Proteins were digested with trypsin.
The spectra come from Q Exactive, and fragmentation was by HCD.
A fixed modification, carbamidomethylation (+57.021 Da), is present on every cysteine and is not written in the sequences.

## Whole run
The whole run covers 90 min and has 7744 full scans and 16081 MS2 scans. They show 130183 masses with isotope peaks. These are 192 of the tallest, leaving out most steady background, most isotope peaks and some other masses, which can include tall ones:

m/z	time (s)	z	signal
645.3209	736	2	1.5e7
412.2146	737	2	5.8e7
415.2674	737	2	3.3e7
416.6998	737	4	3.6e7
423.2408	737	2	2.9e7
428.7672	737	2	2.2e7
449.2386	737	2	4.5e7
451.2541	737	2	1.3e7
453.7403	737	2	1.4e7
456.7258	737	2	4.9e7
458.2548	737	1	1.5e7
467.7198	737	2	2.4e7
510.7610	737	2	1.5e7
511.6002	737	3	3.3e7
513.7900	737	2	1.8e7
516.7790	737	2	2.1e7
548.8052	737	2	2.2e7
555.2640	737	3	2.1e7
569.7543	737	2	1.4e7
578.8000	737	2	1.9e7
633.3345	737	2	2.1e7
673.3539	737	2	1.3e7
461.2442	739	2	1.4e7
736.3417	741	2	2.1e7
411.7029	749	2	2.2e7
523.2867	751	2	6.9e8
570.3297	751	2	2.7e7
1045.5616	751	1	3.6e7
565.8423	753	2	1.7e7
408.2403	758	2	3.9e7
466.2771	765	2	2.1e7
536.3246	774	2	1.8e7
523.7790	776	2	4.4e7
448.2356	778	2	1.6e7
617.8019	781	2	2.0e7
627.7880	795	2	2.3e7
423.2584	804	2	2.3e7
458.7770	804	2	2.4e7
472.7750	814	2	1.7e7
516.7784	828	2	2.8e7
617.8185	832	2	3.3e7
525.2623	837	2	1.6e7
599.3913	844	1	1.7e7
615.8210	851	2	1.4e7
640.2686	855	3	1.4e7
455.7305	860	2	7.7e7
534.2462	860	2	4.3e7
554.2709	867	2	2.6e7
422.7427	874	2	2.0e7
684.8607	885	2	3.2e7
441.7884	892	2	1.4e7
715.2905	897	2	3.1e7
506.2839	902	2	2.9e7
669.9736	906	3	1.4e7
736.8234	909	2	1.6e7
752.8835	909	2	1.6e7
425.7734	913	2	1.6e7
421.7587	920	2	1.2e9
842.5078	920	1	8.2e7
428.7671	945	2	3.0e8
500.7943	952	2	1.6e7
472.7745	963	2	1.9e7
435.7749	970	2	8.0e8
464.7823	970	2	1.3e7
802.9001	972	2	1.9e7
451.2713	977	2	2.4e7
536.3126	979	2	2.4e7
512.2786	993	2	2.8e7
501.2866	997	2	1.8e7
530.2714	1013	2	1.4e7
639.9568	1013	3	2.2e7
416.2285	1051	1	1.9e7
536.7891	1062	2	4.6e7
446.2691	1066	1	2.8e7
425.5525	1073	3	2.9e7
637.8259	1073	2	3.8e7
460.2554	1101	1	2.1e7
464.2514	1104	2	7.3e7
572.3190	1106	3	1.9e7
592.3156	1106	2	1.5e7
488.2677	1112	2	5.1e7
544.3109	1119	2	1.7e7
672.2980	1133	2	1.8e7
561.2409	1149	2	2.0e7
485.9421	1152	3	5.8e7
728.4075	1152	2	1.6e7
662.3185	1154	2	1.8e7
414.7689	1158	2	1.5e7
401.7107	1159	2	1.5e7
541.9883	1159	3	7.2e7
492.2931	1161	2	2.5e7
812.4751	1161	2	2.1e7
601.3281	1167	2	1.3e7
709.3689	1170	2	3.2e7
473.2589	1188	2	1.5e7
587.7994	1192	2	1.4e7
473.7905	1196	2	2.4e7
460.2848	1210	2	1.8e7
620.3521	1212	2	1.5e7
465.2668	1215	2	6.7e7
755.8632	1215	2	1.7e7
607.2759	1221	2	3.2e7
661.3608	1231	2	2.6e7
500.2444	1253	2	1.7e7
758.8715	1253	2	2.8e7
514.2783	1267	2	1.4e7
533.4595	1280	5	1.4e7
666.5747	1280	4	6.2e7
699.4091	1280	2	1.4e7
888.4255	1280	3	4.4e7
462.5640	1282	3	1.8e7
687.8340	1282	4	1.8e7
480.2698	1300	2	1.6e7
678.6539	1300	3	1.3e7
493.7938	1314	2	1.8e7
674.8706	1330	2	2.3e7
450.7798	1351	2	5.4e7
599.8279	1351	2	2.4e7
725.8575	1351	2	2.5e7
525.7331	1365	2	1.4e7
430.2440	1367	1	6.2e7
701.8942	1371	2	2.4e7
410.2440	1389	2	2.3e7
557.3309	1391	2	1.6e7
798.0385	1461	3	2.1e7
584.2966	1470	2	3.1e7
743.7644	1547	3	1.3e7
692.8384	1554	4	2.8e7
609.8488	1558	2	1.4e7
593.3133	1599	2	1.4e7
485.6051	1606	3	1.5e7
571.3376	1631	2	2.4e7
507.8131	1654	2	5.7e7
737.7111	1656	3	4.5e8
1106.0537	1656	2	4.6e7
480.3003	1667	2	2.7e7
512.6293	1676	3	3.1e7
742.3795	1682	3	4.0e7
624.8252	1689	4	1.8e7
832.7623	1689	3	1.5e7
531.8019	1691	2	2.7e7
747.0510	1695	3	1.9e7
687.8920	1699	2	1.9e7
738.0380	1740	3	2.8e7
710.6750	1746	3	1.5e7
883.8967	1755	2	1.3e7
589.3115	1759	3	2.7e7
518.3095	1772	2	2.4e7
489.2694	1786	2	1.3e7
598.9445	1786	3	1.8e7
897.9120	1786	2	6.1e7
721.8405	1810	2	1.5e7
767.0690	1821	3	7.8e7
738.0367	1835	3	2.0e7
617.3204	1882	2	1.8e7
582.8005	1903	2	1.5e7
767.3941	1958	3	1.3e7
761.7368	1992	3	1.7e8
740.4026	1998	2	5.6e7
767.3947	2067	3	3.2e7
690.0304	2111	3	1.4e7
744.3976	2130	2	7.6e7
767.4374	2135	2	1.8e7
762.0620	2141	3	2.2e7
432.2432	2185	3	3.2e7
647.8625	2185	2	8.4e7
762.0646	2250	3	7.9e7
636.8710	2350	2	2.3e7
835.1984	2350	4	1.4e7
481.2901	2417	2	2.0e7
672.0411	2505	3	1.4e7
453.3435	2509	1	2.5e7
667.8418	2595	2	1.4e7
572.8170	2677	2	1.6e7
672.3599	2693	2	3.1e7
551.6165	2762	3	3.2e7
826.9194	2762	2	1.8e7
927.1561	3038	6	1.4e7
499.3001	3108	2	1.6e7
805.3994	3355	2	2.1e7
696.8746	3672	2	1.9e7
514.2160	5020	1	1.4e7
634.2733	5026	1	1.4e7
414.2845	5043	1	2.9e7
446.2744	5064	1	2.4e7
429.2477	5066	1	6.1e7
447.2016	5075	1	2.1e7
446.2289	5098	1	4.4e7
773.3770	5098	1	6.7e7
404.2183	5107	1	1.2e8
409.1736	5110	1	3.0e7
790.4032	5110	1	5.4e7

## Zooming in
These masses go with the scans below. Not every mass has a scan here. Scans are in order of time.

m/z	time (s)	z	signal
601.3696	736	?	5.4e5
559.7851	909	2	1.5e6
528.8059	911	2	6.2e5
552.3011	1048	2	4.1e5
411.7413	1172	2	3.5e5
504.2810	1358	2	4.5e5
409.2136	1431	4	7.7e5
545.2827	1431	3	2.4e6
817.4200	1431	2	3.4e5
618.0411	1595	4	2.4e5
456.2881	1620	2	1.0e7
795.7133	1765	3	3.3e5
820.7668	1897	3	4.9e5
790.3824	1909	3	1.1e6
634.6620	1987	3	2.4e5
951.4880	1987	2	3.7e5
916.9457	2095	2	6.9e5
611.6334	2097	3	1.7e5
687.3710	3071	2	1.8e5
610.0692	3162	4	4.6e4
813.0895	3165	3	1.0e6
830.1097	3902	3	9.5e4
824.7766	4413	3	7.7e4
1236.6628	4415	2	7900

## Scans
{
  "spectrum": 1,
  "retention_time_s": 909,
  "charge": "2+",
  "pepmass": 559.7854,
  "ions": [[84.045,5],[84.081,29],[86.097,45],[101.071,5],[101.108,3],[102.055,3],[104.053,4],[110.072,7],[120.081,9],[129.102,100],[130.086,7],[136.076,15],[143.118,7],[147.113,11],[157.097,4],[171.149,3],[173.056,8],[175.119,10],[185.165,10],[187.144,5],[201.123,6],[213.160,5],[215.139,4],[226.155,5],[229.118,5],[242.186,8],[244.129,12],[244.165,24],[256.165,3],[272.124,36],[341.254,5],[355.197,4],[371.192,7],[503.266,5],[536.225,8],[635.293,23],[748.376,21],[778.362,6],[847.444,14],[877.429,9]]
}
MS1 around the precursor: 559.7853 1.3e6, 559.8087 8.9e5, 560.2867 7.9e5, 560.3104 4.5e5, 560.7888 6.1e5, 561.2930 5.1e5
Ranked matches:
1. DGVVIVNCSR [secure, 99%]
Peak labels:
* 175.12 = y1
* 536.23 = y4
* 635.29 = y5
* 748.38 = y6
* 847.44 = y7
* 173.06 = b2
* 272.12 = b3
* 371.19 = b4
* 244.13 = a3
* 256.17 = int(GVV)
* 86.10 = L/I immonium

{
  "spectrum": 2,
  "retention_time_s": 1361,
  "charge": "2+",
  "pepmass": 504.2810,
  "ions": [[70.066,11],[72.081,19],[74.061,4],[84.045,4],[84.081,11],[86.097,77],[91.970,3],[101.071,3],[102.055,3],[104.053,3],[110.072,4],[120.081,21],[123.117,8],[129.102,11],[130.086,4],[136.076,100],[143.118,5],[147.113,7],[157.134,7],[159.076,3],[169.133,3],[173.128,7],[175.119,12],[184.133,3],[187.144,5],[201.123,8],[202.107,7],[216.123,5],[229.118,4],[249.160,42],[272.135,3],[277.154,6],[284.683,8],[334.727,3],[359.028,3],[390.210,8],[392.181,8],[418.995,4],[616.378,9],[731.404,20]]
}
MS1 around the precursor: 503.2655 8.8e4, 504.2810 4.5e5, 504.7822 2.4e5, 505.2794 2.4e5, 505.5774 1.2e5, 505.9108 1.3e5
Ranked matches:
1. YLDLITNR [probable, 90%]
Peak labels:
* 175.12 = y1
* 390.21 = y3
* 616.38 = y5
* 731.40 = y6
* 277.15 = b2
* 392.18 = b3
* 272.14 = y2-NH3
* 249.16 = a2
* 201.12 = int(LD-CO)
* 229.12 = int(LD)
* 74.06 = T immonium
* 86.10 = L/I immonium
* 136.08 = Y immonium

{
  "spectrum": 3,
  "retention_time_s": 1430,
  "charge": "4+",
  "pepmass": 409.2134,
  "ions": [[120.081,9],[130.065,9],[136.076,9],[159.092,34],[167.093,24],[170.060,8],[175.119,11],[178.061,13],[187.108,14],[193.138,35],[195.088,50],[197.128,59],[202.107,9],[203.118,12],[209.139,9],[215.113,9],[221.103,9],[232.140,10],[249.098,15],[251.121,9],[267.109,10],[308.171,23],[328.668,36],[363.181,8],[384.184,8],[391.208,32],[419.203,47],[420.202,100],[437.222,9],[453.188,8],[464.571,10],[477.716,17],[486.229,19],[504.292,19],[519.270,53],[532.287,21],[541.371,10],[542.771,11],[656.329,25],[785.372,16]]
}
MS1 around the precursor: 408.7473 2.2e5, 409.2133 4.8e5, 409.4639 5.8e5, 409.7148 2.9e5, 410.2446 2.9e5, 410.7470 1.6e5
Ranked matches:
1. ELGHILWEHVGMGR [secure, 99%]
Peak labels:
* 175.12 = y1
* 232.14 = y2
* 363.18 = y3
* 420.20 = y4
* 519.27 = y5
* 656.33 = y6
* 328.67 = y6^2
* 785.37 = y7
* 486.23 = y8^2
* 542.77 = y9^2
* 464.57 = y12^3
* 215.11 = y2-NH3
* 384.18 = y7-H2O^2
* 477.72 = y8-NH3^2
* 419.20 = b4-H2O
* 532.29 = b5-H2O
* 167.09 = int(GH-CO)
* 195.09 = int(GH)
* 249.10 = int(EH-H2O)
* 267.11 = int(EH)
* 308.17 = int(LGH)
* 453.19 = int(WEH)
* 159.09 = W immonium

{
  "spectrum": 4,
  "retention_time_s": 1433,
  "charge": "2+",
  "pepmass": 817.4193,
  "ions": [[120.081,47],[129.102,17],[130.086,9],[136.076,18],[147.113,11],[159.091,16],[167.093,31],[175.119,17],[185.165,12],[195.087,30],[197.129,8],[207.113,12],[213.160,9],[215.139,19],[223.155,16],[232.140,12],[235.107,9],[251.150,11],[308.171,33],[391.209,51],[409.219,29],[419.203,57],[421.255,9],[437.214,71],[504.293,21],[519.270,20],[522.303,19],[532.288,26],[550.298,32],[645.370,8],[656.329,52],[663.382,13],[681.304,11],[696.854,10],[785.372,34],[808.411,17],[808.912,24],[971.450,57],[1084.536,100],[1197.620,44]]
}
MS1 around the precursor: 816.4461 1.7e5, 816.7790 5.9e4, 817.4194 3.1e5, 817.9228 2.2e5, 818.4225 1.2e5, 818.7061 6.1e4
Same neutral mass as scan 3, in a different charge state and at about the same time. The peaks in common include scan 3's y1, y2, y5, y6 and y7.
Ranked matches:
1. ELGHILWEHVGMGR [secure, 99%]
Peak labels:
* 175.12 = y1
* 232.14 = y2
* 519.27 = y5
* 656.33 = y6
* 785.37 = y7
* 971.45 = y8
* 1084.54 = y9
* 1197.62 = y10
* 437.21 = b4
* 550.30 = b5
* 663.38 = b6
* 419.20 = b4-H2O
* 532.29 = b5-H2O
* 645.37 = b6-H2O
* 215.14 = a2
* 409.22 = a4
* 522.30 = a5
* 808.41 = parent-H2O^2
* 167.09 = int(GH-CO)
* 195.09 = int(GH)
* 223.16 = int(HI-CO)
* 251.15 = int(HI)
* 308.17 = int(LGH)
* 421.26 = int(LGHI)
* 159.09 = W immonium
* 808.91 = parent-H2O^2 iso1

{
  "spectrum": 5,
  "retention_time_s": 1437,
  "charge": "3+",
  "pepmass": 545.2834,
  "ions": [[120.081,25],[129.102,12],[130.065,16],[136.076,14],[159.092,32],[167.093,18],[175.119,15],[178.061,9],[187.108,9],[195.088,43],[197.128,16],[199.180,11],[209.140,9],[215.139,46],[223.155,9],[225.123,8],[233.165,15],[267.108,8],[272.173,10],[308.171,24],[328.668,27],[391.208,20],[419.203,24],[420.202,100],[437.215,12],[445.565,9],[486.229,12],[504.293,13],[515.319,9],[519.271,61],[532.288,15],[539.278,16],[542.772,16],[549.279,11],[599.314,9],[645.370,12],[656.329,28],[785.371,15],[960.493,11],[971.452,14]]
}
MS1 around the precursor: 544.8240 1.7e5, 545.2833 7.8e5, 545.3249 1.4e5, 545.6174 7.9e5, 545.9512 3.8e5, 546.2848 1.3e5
Same neutral mass as scan 3, at another charge and at about the same time. Recurring here: that scan's y1, y4, y5, y6, y6^2, y7, y8^2 and y9^2.
Ranked matches:
1. ELGHILWEHVGMGR [secure, 99%]
Peak labels:
* 175.12 = y1
* 420.20 = y4
* 519.27 = y5
* 656.33 = y6
* 328.67 = y6^2
* 785.37 = y7
* 971.45 = y8
* 486.23 = y8^2
* 542.77 = y9^2
* 599.31 = y10^2
* 445.57 = y11^3
* 437.22 = b4
* 225.12 = b2-H2O
* 419.20 = b4-H2O
* 532.29 = b5-H2O
* 645.37 = b6-H2O
* 960.49 = b8-H2O
* 549.28 = b9-H2O^2
* 215.14 = a2
* 539.28 = parent-H2O^3
* 167.09 = int(GH-CO)
* 195.09 = int(GH)
* 267.11 = int(EH)
* 308.17 = int(LGH)
* 159.09 = W immonium

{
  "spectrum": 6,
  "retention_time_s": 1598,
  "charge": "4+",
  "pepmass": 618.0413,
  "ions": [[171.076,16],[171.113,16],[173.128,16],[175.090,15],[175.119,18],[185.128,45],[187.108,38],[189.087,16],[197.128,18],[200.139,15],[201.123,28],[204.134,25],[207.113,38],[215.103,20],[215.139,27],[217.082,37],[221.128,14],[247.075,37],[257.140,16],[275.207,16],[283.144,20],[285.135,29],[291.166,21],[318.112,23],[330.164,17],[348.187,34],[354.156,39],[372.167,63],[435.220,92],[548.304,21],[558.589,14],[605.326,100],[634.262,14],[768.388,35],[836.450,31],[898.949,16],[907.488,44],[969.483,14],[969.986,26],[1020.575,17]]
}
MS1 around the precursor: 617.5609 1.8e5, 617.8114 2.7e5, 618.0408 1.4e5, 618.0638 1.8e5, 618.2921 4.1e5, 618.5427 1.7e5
Ranked matches:
1. SFHFDDKDDKTFAFYGLSGSGK [probable, 90%]
Peak labels:
* 204.13 = y2
* 291.17 = y3
* 348.19 = y4
* 435.22 = y5
* 548.30 = y6
* 605.33 = y7
* 768.39 = y8
* 372.17 = b3
* 634.26 = b5
* 187.11 = y2-NH3
* 354.16 = b3-H2O
* 207.11 = a2
* 171.11 = int(GL)
* 173.13 = int(LS-CO)
* 201.12 = int(LS)
* 257.14 = int(FH-CO)
* 285.14 = int(FH)

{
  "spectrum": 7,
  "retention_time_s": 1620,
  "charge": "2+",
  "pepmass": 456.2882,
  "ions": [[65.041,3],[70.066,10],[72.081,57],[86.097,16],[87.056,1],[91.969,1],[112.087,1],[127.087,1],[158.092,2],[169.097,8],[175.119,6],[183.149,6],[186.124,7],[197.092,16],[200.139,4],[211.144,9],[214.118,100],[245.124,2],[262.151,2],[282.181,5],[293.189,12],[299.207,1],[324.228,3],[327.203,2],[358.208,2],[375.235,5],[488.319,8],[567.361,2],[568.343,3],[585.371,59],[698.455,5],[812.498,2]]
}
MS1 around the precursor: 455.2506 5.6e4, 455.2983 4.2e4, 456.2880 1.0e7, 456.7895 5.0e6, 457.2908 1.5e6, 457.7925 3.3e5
Ranked matches:
1. INVPLLSR [probable, 90%]
Peak labels:
* 175.12 = y1
* 262.15 = y2
* 375.24 = y3
* 488.32 = y4
* 585.37 = y5
* 293.19 = y5^2
* 327.20 = b3
* 158.09 = y1-NH3
* 245.12 = y2-NH3
* 358.21 = y3-NH3
* 567.36 = y5-H2O
* 568.34 = y5-NH3
* 200.14 = a2
* 299.21 = a3
* 183.15 = int(PL-CO)
* 186.12 = int(NV-CO)
* 211.14 = int(PL)
* 214.12 = int(NV)
* 324.23 = int(PLL)
* 70.07 = P immonium
* 72.08 = V immonium
* 86.10 = L/I immonium
* 87.06 = N immonium
* 112.09 = R-NH3 immonium

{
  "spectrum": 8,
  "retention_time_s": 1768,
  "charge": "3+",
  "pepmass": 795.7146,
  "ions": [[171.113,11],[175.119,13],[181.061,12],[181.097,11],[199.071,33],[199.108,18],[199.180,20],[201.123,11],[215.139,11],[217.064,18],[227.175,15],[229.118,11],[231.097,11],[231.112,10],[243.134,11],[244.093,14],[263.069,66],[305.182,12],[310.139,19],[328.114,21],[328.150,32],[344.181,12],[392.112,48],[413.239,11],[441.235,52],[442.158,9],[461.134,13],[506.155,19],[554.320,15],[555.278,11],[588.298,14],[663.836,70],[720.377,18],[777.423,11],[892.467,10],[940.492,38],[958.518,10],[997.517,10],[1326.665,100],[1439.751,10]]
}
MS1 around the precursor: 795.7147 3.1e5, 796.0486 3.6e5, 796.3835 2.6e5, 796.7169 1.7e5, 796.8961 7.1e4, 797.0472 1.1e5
Ranked matches:
1. M[+15.9949]DENPTELIPEELRNPGEGTK [probable, 90%]
Peak labels:
* 305.18 = y3
* 588.30 = y6
* 1326.67 = y12
* 663.84 = y12^2
* 1439.75 = y13
* 720.38 = y13^2
* 940.49 = y17^2
* 997.52 = y18^2
* 263.07 = b2
* 392.11 = b3
* 506.16 = b4
* 199.07 = b2-CH4SO
* 328.11 = b3-CH4SO
* 442.16 = b4-CH4SO
* 171.11 = int(PT-CO)
* 181.10 = int(PT-H2O)
* 199.11 = int(PT)
* 199.18 = int(LI-CO)
* 215.14 = int(EL-CO)
* 227.18 = int(LI)
* 231.10 = int(TE)
* 243.13 = int(EL)
* 244.09 = int(EN)
* 310.14 = int(PTE-H2O)
* 328.15 = int(PTE)
* 344.18 = int(TEL)
* 441.24 = int(PTEL)
* 554.32 = int(PTELI)

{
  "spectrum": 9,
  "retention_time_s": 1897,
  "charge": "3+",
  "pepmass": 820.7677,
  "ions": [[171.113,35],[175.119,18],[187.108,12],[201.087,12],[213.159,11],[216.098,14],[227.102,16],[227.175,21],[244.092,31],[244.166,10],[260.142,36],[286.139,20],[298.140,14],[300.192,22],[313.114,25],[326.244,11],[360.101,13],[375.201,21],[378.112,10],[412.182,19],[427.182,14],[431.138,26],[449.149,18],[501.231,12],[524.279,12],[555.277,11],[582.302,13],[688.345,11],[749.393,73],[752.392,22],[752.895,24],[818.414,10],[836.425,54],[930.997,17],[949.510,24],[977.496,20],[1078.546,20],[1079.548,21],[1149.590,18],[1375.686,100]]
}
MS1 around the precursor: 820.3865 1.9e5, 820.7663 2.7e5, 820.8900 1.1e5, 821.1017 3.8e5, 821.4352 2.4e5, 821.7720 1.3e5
Ranked matches:
1. AVDQSVLLMKPEAELSPQSVYR [secure, 99%]
Peak labels:
* 175.12 = y1
* 524.28 = y4
* 749.39 = y6
* 375.20 = y6^2
* 836.43 = y7
* 949.51 = y8
* 1078.55 = y9
* 1149.59 = y10
* 1375.69 = y12
* 688.35 = y12^2
* 752.39 = y13^2
* 931.00 = y16^2
* 171.11 = b2
* 286.14 = b3
* 501.23 = b5
* 818.41 = y7-H2O
* 187.11 = int(SV)
* 201.09 = int(EA)
* 213.16 = int(VL)
* 216.10 = int(QS)
* 227.10 = int(PE)
* 227.18 = int(LL)
* 244.09 = int(DQ)
* 260.14 = int(MK)
* 298.14 = int(PEA)
* 300.19 = int(SVL)
* 326.24 = int(VLL)
* 427.18 = int(PEAE)
* 752.90 = y13^2 iso1
* 1079.55 = y9 iso1

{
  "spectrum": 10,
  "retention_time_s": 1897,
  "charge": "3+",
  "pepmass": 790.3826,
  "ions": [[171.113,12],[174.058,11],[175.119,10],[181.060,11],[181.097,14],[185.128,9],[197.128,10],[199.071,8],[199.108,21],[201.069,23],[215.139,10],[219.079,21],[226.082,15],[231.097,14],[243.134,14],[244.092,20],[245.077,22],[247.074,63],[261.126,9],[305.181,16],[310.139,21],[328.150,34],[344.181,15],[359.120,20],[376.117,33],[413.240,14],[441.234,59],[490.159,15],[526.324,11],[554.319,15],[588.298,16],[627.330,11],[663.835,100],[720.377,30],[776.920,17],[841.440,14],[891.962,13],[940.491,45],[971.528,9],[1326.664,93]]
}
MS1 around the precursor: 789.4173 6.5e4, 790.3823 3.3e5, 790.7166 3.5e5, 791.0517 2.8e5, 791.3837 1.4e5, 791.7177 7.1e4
Against scan 8, this peptide measures about 16.00 Da lighter. Recurring here: that scan's y3, y6, y12, y12^2, y13^2 and y17^2. Shifted by that mass: scan 8's b2 to 247.07, b3 to 376.12, b4 to 490.16.
Ranked matches:
1. MDENPTELIPEELRNPGEGTK [secure, 99%]
Peak labels:
* 305.18 = y3
* 588.30 = y6
* 971.53 = y9
* 1326.66 = y12
* 663.84 = y12^2
* 720.38 = y13^2
* 776.92 = y14^2
* 841.44 = y15^2
* 891.96 = y16^2
* 940.49 = y17^2
* 247.07 = b2
* 376.12 = b3
* 490.16 = b4
* 219.08 = a2
* 171.11 = int(PT-CO)
* 181.10 = int(PT-H2O)
* 199.11 = int(PT)
* 215.14 = int(EL-CO)
* 226.08 = int(EN-H2O)
* 231.10 = int(TE)
* 243.13 = int(EL)
* 244.09 = int(EN)
* 245.08 = int(DE)
* 310.14 = int(PTE-H2O)
* 328.15 = int(PTE)
* 344.18 = int(TEL)
* 359.12 = int(DEN)
* 441.23 = int(PTEL)
* 554.32 = int(PTELI)

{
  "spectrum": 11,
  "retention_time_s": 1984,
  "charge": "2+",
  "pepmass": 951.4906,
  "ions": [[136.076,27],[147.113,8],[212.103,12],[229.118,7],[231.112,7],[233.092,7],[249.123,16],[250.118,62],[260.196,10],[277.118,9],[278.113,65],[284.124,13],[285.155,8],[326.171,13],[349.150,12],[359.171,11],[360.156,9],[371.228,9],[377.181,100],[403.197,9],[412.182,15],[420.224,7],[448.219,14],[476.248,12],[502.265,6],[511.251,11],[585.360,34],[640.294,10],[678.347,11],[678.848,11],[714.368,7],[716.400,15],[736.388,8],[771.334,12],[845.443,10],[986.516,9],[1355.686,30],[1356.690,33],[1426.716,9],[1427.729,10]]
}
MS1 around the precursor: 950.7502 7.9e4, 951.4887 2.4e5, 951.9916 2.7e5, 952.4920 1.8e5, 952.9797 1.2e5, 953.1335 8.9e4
Ranked matches:
1. NYVVAPGEQVEMPVELK [secure, 99%]
Peak labels:
* 147.11 = y1
* 260.20 = y2
* 585.36 = y5
* 716.40 = y6
* 845.44 = y7
* 1355.69 = y12
* 678.35 = y12^2
* 1426.72 = y13
* 278.11 = b2
* 377.18 = b3
* 476.25 = b4
* 371.23 = y3-H2O
* 359.17 = b3-H2O
* 360.16 = b3-NH3
* 250.12 = a2
* 229.12 = int(VE)
* 284.12 = int(PGE)
* 326.17 = int(PVE)
* 412.18 = int(PGEQ)
* 511.25 = int(PGEQV)
* 640.29 = int(PGEQVE)
* 136.08 = Y immonium
* 678.85 = y12^2 iso1
* 1356.69 = y12 iso1
* 1427.73 = y13 iso1

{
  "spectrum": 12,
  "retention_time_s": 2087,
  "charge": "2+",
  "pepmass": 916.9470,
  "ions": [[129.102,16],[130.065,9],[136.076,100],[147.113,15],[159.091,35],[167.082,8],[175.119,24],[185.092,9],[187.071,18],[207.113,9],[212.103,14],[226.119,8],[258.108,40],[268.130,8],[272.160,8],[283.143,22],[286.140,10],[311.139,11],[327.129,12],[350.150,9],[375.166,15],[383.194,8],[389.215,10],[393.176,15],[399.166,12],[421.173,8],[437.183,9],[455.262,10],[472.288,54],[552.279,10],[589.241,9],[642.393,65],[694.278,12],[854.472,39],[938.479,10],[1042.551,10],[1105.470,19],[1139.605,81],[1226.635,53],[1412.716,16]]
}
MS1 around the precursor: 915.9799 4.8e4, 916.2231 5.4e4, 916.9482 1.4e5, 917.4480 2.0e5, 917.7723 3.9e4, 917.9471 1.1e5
Ranked matches:
1. EGAYWSPSTPDGIPSLR [secure, 99%]
Peak labels:
* 175.12 = y1
* 472.29 = y4
* 642.39 = y6
* 854.47 = y8
* 1042.55 = y10
* 1139.61 = y11
* 1226.64 = y12
* 1412.72 = y13
* 187.07 = b2
* 258.11 = b3
* 421.17 = b4
* 694.28 = b6
* 455.26 = y4-NH3
* 589.24 = b5-H2O
* 393.18 = a4
* 167.08 = int(SP-H2O)
* 185.09 = int(SP)
* 268.13 = int(PST-H2O)
* 286.14 = int(PST)
* 350.15 = int(YW)
* 383.19 = int(PSTP)
* 437.18 = int(YWS)
* 136.08 = Y immonium
* 159.09 = W immonium

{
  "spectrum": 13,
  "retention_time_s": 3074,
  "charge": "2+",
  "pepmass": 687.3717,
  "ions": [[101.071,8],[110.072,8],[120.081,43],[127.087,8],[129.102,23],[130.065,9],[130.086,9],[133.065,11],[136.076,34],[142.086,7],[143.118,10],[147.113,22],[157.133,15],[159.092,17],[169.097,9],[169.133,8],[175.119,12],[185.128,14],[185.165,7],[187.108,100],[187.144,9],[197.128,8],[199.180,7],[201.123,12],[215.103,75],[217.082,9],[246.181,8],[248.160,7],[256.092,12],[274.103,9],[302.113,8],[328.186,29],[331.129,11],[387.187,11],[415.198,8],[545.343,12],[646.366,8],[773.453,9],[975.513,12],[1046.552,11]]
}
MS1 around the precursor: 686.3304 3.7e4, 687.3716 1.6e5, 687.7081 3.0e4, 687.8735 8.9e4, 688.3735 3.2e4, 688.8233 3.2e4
Ranked matches: no confident match

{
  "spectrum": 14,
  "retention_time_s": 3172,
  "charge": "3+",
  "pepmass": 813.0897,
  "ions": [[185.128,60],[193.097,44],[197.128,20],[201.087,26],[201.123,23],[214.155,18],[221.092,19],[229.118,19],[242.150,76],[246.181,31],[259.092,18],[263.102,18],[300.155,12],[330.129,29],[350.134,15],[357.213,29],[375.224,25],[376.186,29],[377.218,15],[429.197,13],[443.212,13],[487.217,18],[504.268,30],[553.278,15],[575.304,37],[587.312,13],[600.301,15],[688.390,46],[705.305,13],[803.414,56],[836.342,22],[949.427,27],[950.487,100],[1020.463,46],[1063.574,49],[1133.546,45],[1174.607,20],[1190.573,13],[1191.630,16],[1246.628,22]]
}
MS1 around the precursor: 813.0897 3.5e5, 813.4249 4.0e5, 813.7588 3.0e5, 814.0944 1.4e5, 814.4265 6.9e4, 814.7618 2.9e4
Ranked matches:
1. AIGYEQDKDILQIFDLAEEVK [secure, 99%]
Peak labels:
* 246.18 = y2
* 375.22 = y3
* 504.27 = y4
* 575.30 = y5
* 688.39 = y6
* 803.41 = y7
* 950.49 = y8
* 1063.57 = y9
* 1191.63 = y10
* 185.13 = b2
* 242.15 = b3
* 1020.46 = b9
* 1133.55 = b10
* 1246.63 = b11
* 357.21 = y3-H2O
* 1174.61 = y10-NH3
* 587.31 = y10-H2O^2
* 214.16 = a3
* 193.10 = int(GY-CO)
* 201.09 = int(AE)
* 201.12 = int(DI-CO)
* 221.09 = int(GY)
* 229.12 = int(DI)
* 259.09 = int(EE)
* 263.10 = int(FD)
* 300.16 = int(DLA)
* 330.13 = int(AEE)
* 350.13 = int(GYE)
* 376.19 = int(IFD)
* 429.20 = int(DLAE)
* 443.21 = int(LAEE)
* 487.22 = int(QDKD)

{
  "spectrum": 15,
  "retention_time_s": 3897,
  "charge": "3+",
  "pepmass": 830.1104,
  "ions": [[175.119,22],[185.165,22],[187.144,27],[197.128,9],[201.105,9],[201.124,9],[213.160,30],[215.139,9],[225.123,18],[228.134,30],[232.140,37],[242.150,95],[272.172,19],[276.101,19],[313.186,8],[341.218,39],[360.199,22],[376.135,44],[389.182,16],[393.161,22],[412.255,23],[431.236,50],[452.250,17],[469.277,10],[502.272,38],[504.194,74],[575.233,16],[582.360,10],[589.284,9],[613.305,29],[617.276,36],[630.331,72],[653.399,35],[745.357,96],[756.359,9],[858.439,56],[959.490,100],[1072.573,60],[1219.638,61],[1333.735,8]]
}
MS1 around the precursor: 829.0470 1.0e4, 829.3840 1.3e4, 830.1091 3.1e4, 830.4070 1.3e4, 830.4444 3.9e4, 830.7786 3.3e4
Ranked matches:
1. LQVQLAPMM[+15.9949]QLFLTLDQAAQGR [uncertain, 55%]
2. LQVQLAPM[+15.9949]MQLFLTLDQAAQGR [uncertain, 45%]
Too few site-determining ions to place the modification firmly.
Peak labels (top candidate):
* 175.12 = y1
* 232.14 = y2
* 360.20 = y3
* 431.24 = y4
* 502.27 = y5
* 630.33 = y6
* 745.36 = y7
* 858.44 = y8
* 959.49 = y9
* 1072.57 = y10
* 1219.64 = y11
* 242.15 = b2
* 341.22 = b3
* 469.28 = b4
* 582.36 = b5
* 653.40 = b6
* 613.31 = y6-NH3
* 225.12 = b2-NH3
* 452.25 = b4-NH3
* 187.14 = int(LT-CO)
* 197.13 = int(LT-H2O)
* 215.14 = int(LT)
* 228.13 = int(QV)
* 276.10 = int(M[+15.9949]Q)
* 313.19 = int(QLA)
* 376.14 = int(PMM[+15.9949])
* 389.18 = int(M[+15.9949]QL)
* 412.26 = int(VQLA)
* 504.19 = int(PMM[+15.9949]Q)
* 617.28 = int(PMM[+15.9949]QL)

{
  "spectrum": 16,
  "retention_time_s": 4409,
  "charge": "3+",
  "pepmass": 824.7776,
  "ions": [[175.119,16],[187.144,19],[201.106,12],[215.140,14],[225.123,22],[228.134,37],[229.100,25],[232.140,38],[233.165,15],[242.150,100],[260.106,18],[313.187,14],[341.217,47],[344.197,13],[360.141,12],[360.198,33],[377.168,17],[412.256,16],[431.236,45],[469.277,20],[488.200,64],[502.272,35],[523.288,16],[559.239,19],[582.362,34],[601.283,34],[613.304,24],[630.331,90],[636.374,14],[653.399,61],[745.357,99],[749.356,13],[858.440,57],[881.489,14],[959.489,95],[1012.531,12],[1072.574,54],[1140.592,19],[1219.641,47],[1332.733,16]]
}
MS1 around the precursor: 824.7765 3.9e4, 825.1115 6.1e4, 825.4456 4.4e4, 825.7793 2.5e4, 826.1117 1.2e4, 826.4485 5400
Ranked matches:
1. LQVQLAPMMQLFLTLDQAAQGR [secure, 99%]
Peak labels:
* 175.12 = y1
* 232.14 = y2
* 360.20 = y3
* 431.24 = y4
* 502.27 = y5
* 630.33 = y6
* 745.36 = y7
* 858.44 = y8
* 959.49 = y9
* 1072.57 = y10
* 1219.64 = y11
* 1332.73 = y12
* 242.15 = b2
* 341.22 = b3
* 469.28 = b4
* 582.36 = b5
* 653.40 = b6
* 881.49 = b8
* 1012.53 = b9
* 1140.59 = b10
* 613.30 = y6-NH3
* 225.12 = b2-NH3
* 636.37 = b6-NH3
* 187.14 = int(LT-CO)
* 201.11 = int(PM-CO)
* 215.14 = int(LT)
* 228.13 = int(QV)
* 229.10 = int(PM)
* 260.11 = int(MQ)
* 313.19 = int(QLA)
* 360.14 = int(PMM)
* 412.26 = int(VQLA)
* 488.20 = int(PMMQ)
* 601.28 = int(PMMQL)

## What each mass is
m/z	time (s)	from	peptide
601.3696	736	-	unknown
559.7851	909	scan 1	DGVVIVNCSR
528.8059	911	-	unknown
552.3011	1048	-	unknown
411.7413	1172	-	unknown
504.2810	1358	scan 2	YLDLITNR
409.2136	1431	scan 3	ELGHILWEHVGMGR
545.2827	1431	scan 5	ELGHILWEHVGMGR
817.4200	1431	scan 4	ELGHILWEHVGMGR
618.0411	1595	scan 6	SFHFDDKDDKTFAFYGLSGSGK
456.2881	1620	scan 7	INVPLLSR
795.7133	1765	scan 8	M[+15.9949]DENPTELIPEELRNPGEGTK
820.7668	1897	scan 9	AVDQSVLLMKPEAELSPQSVYR
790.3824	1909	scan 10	MDENPTELIPEELRNPGEGTK
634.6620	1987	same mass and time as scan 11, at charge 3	NYVVAPGEQVEMPVELK
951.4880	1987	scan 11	NYVVAPGEQVEMPVELK
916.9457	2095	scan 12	EGAYWSPSTPDGIPSLR
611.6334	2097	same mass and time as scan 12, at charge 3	EGAYWSPSTPDGIPSLR
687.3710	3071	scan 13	unknown
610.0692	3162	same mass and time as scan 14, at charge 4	AIGYEQDKDILQIFDLAEEVK
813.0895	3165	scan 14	AIGYEQDKDILQIFDLAEEVK
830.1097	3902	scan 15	LQVQLAPMM[+15.9949]QLFLTLDQAAQGR (site uncertain)
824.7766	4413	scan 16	LQVQLAPMMQLFLTLDQAAQGR
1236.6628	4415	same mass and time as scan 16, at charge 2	LQVQLAPMMQLFLTLDQAAQGR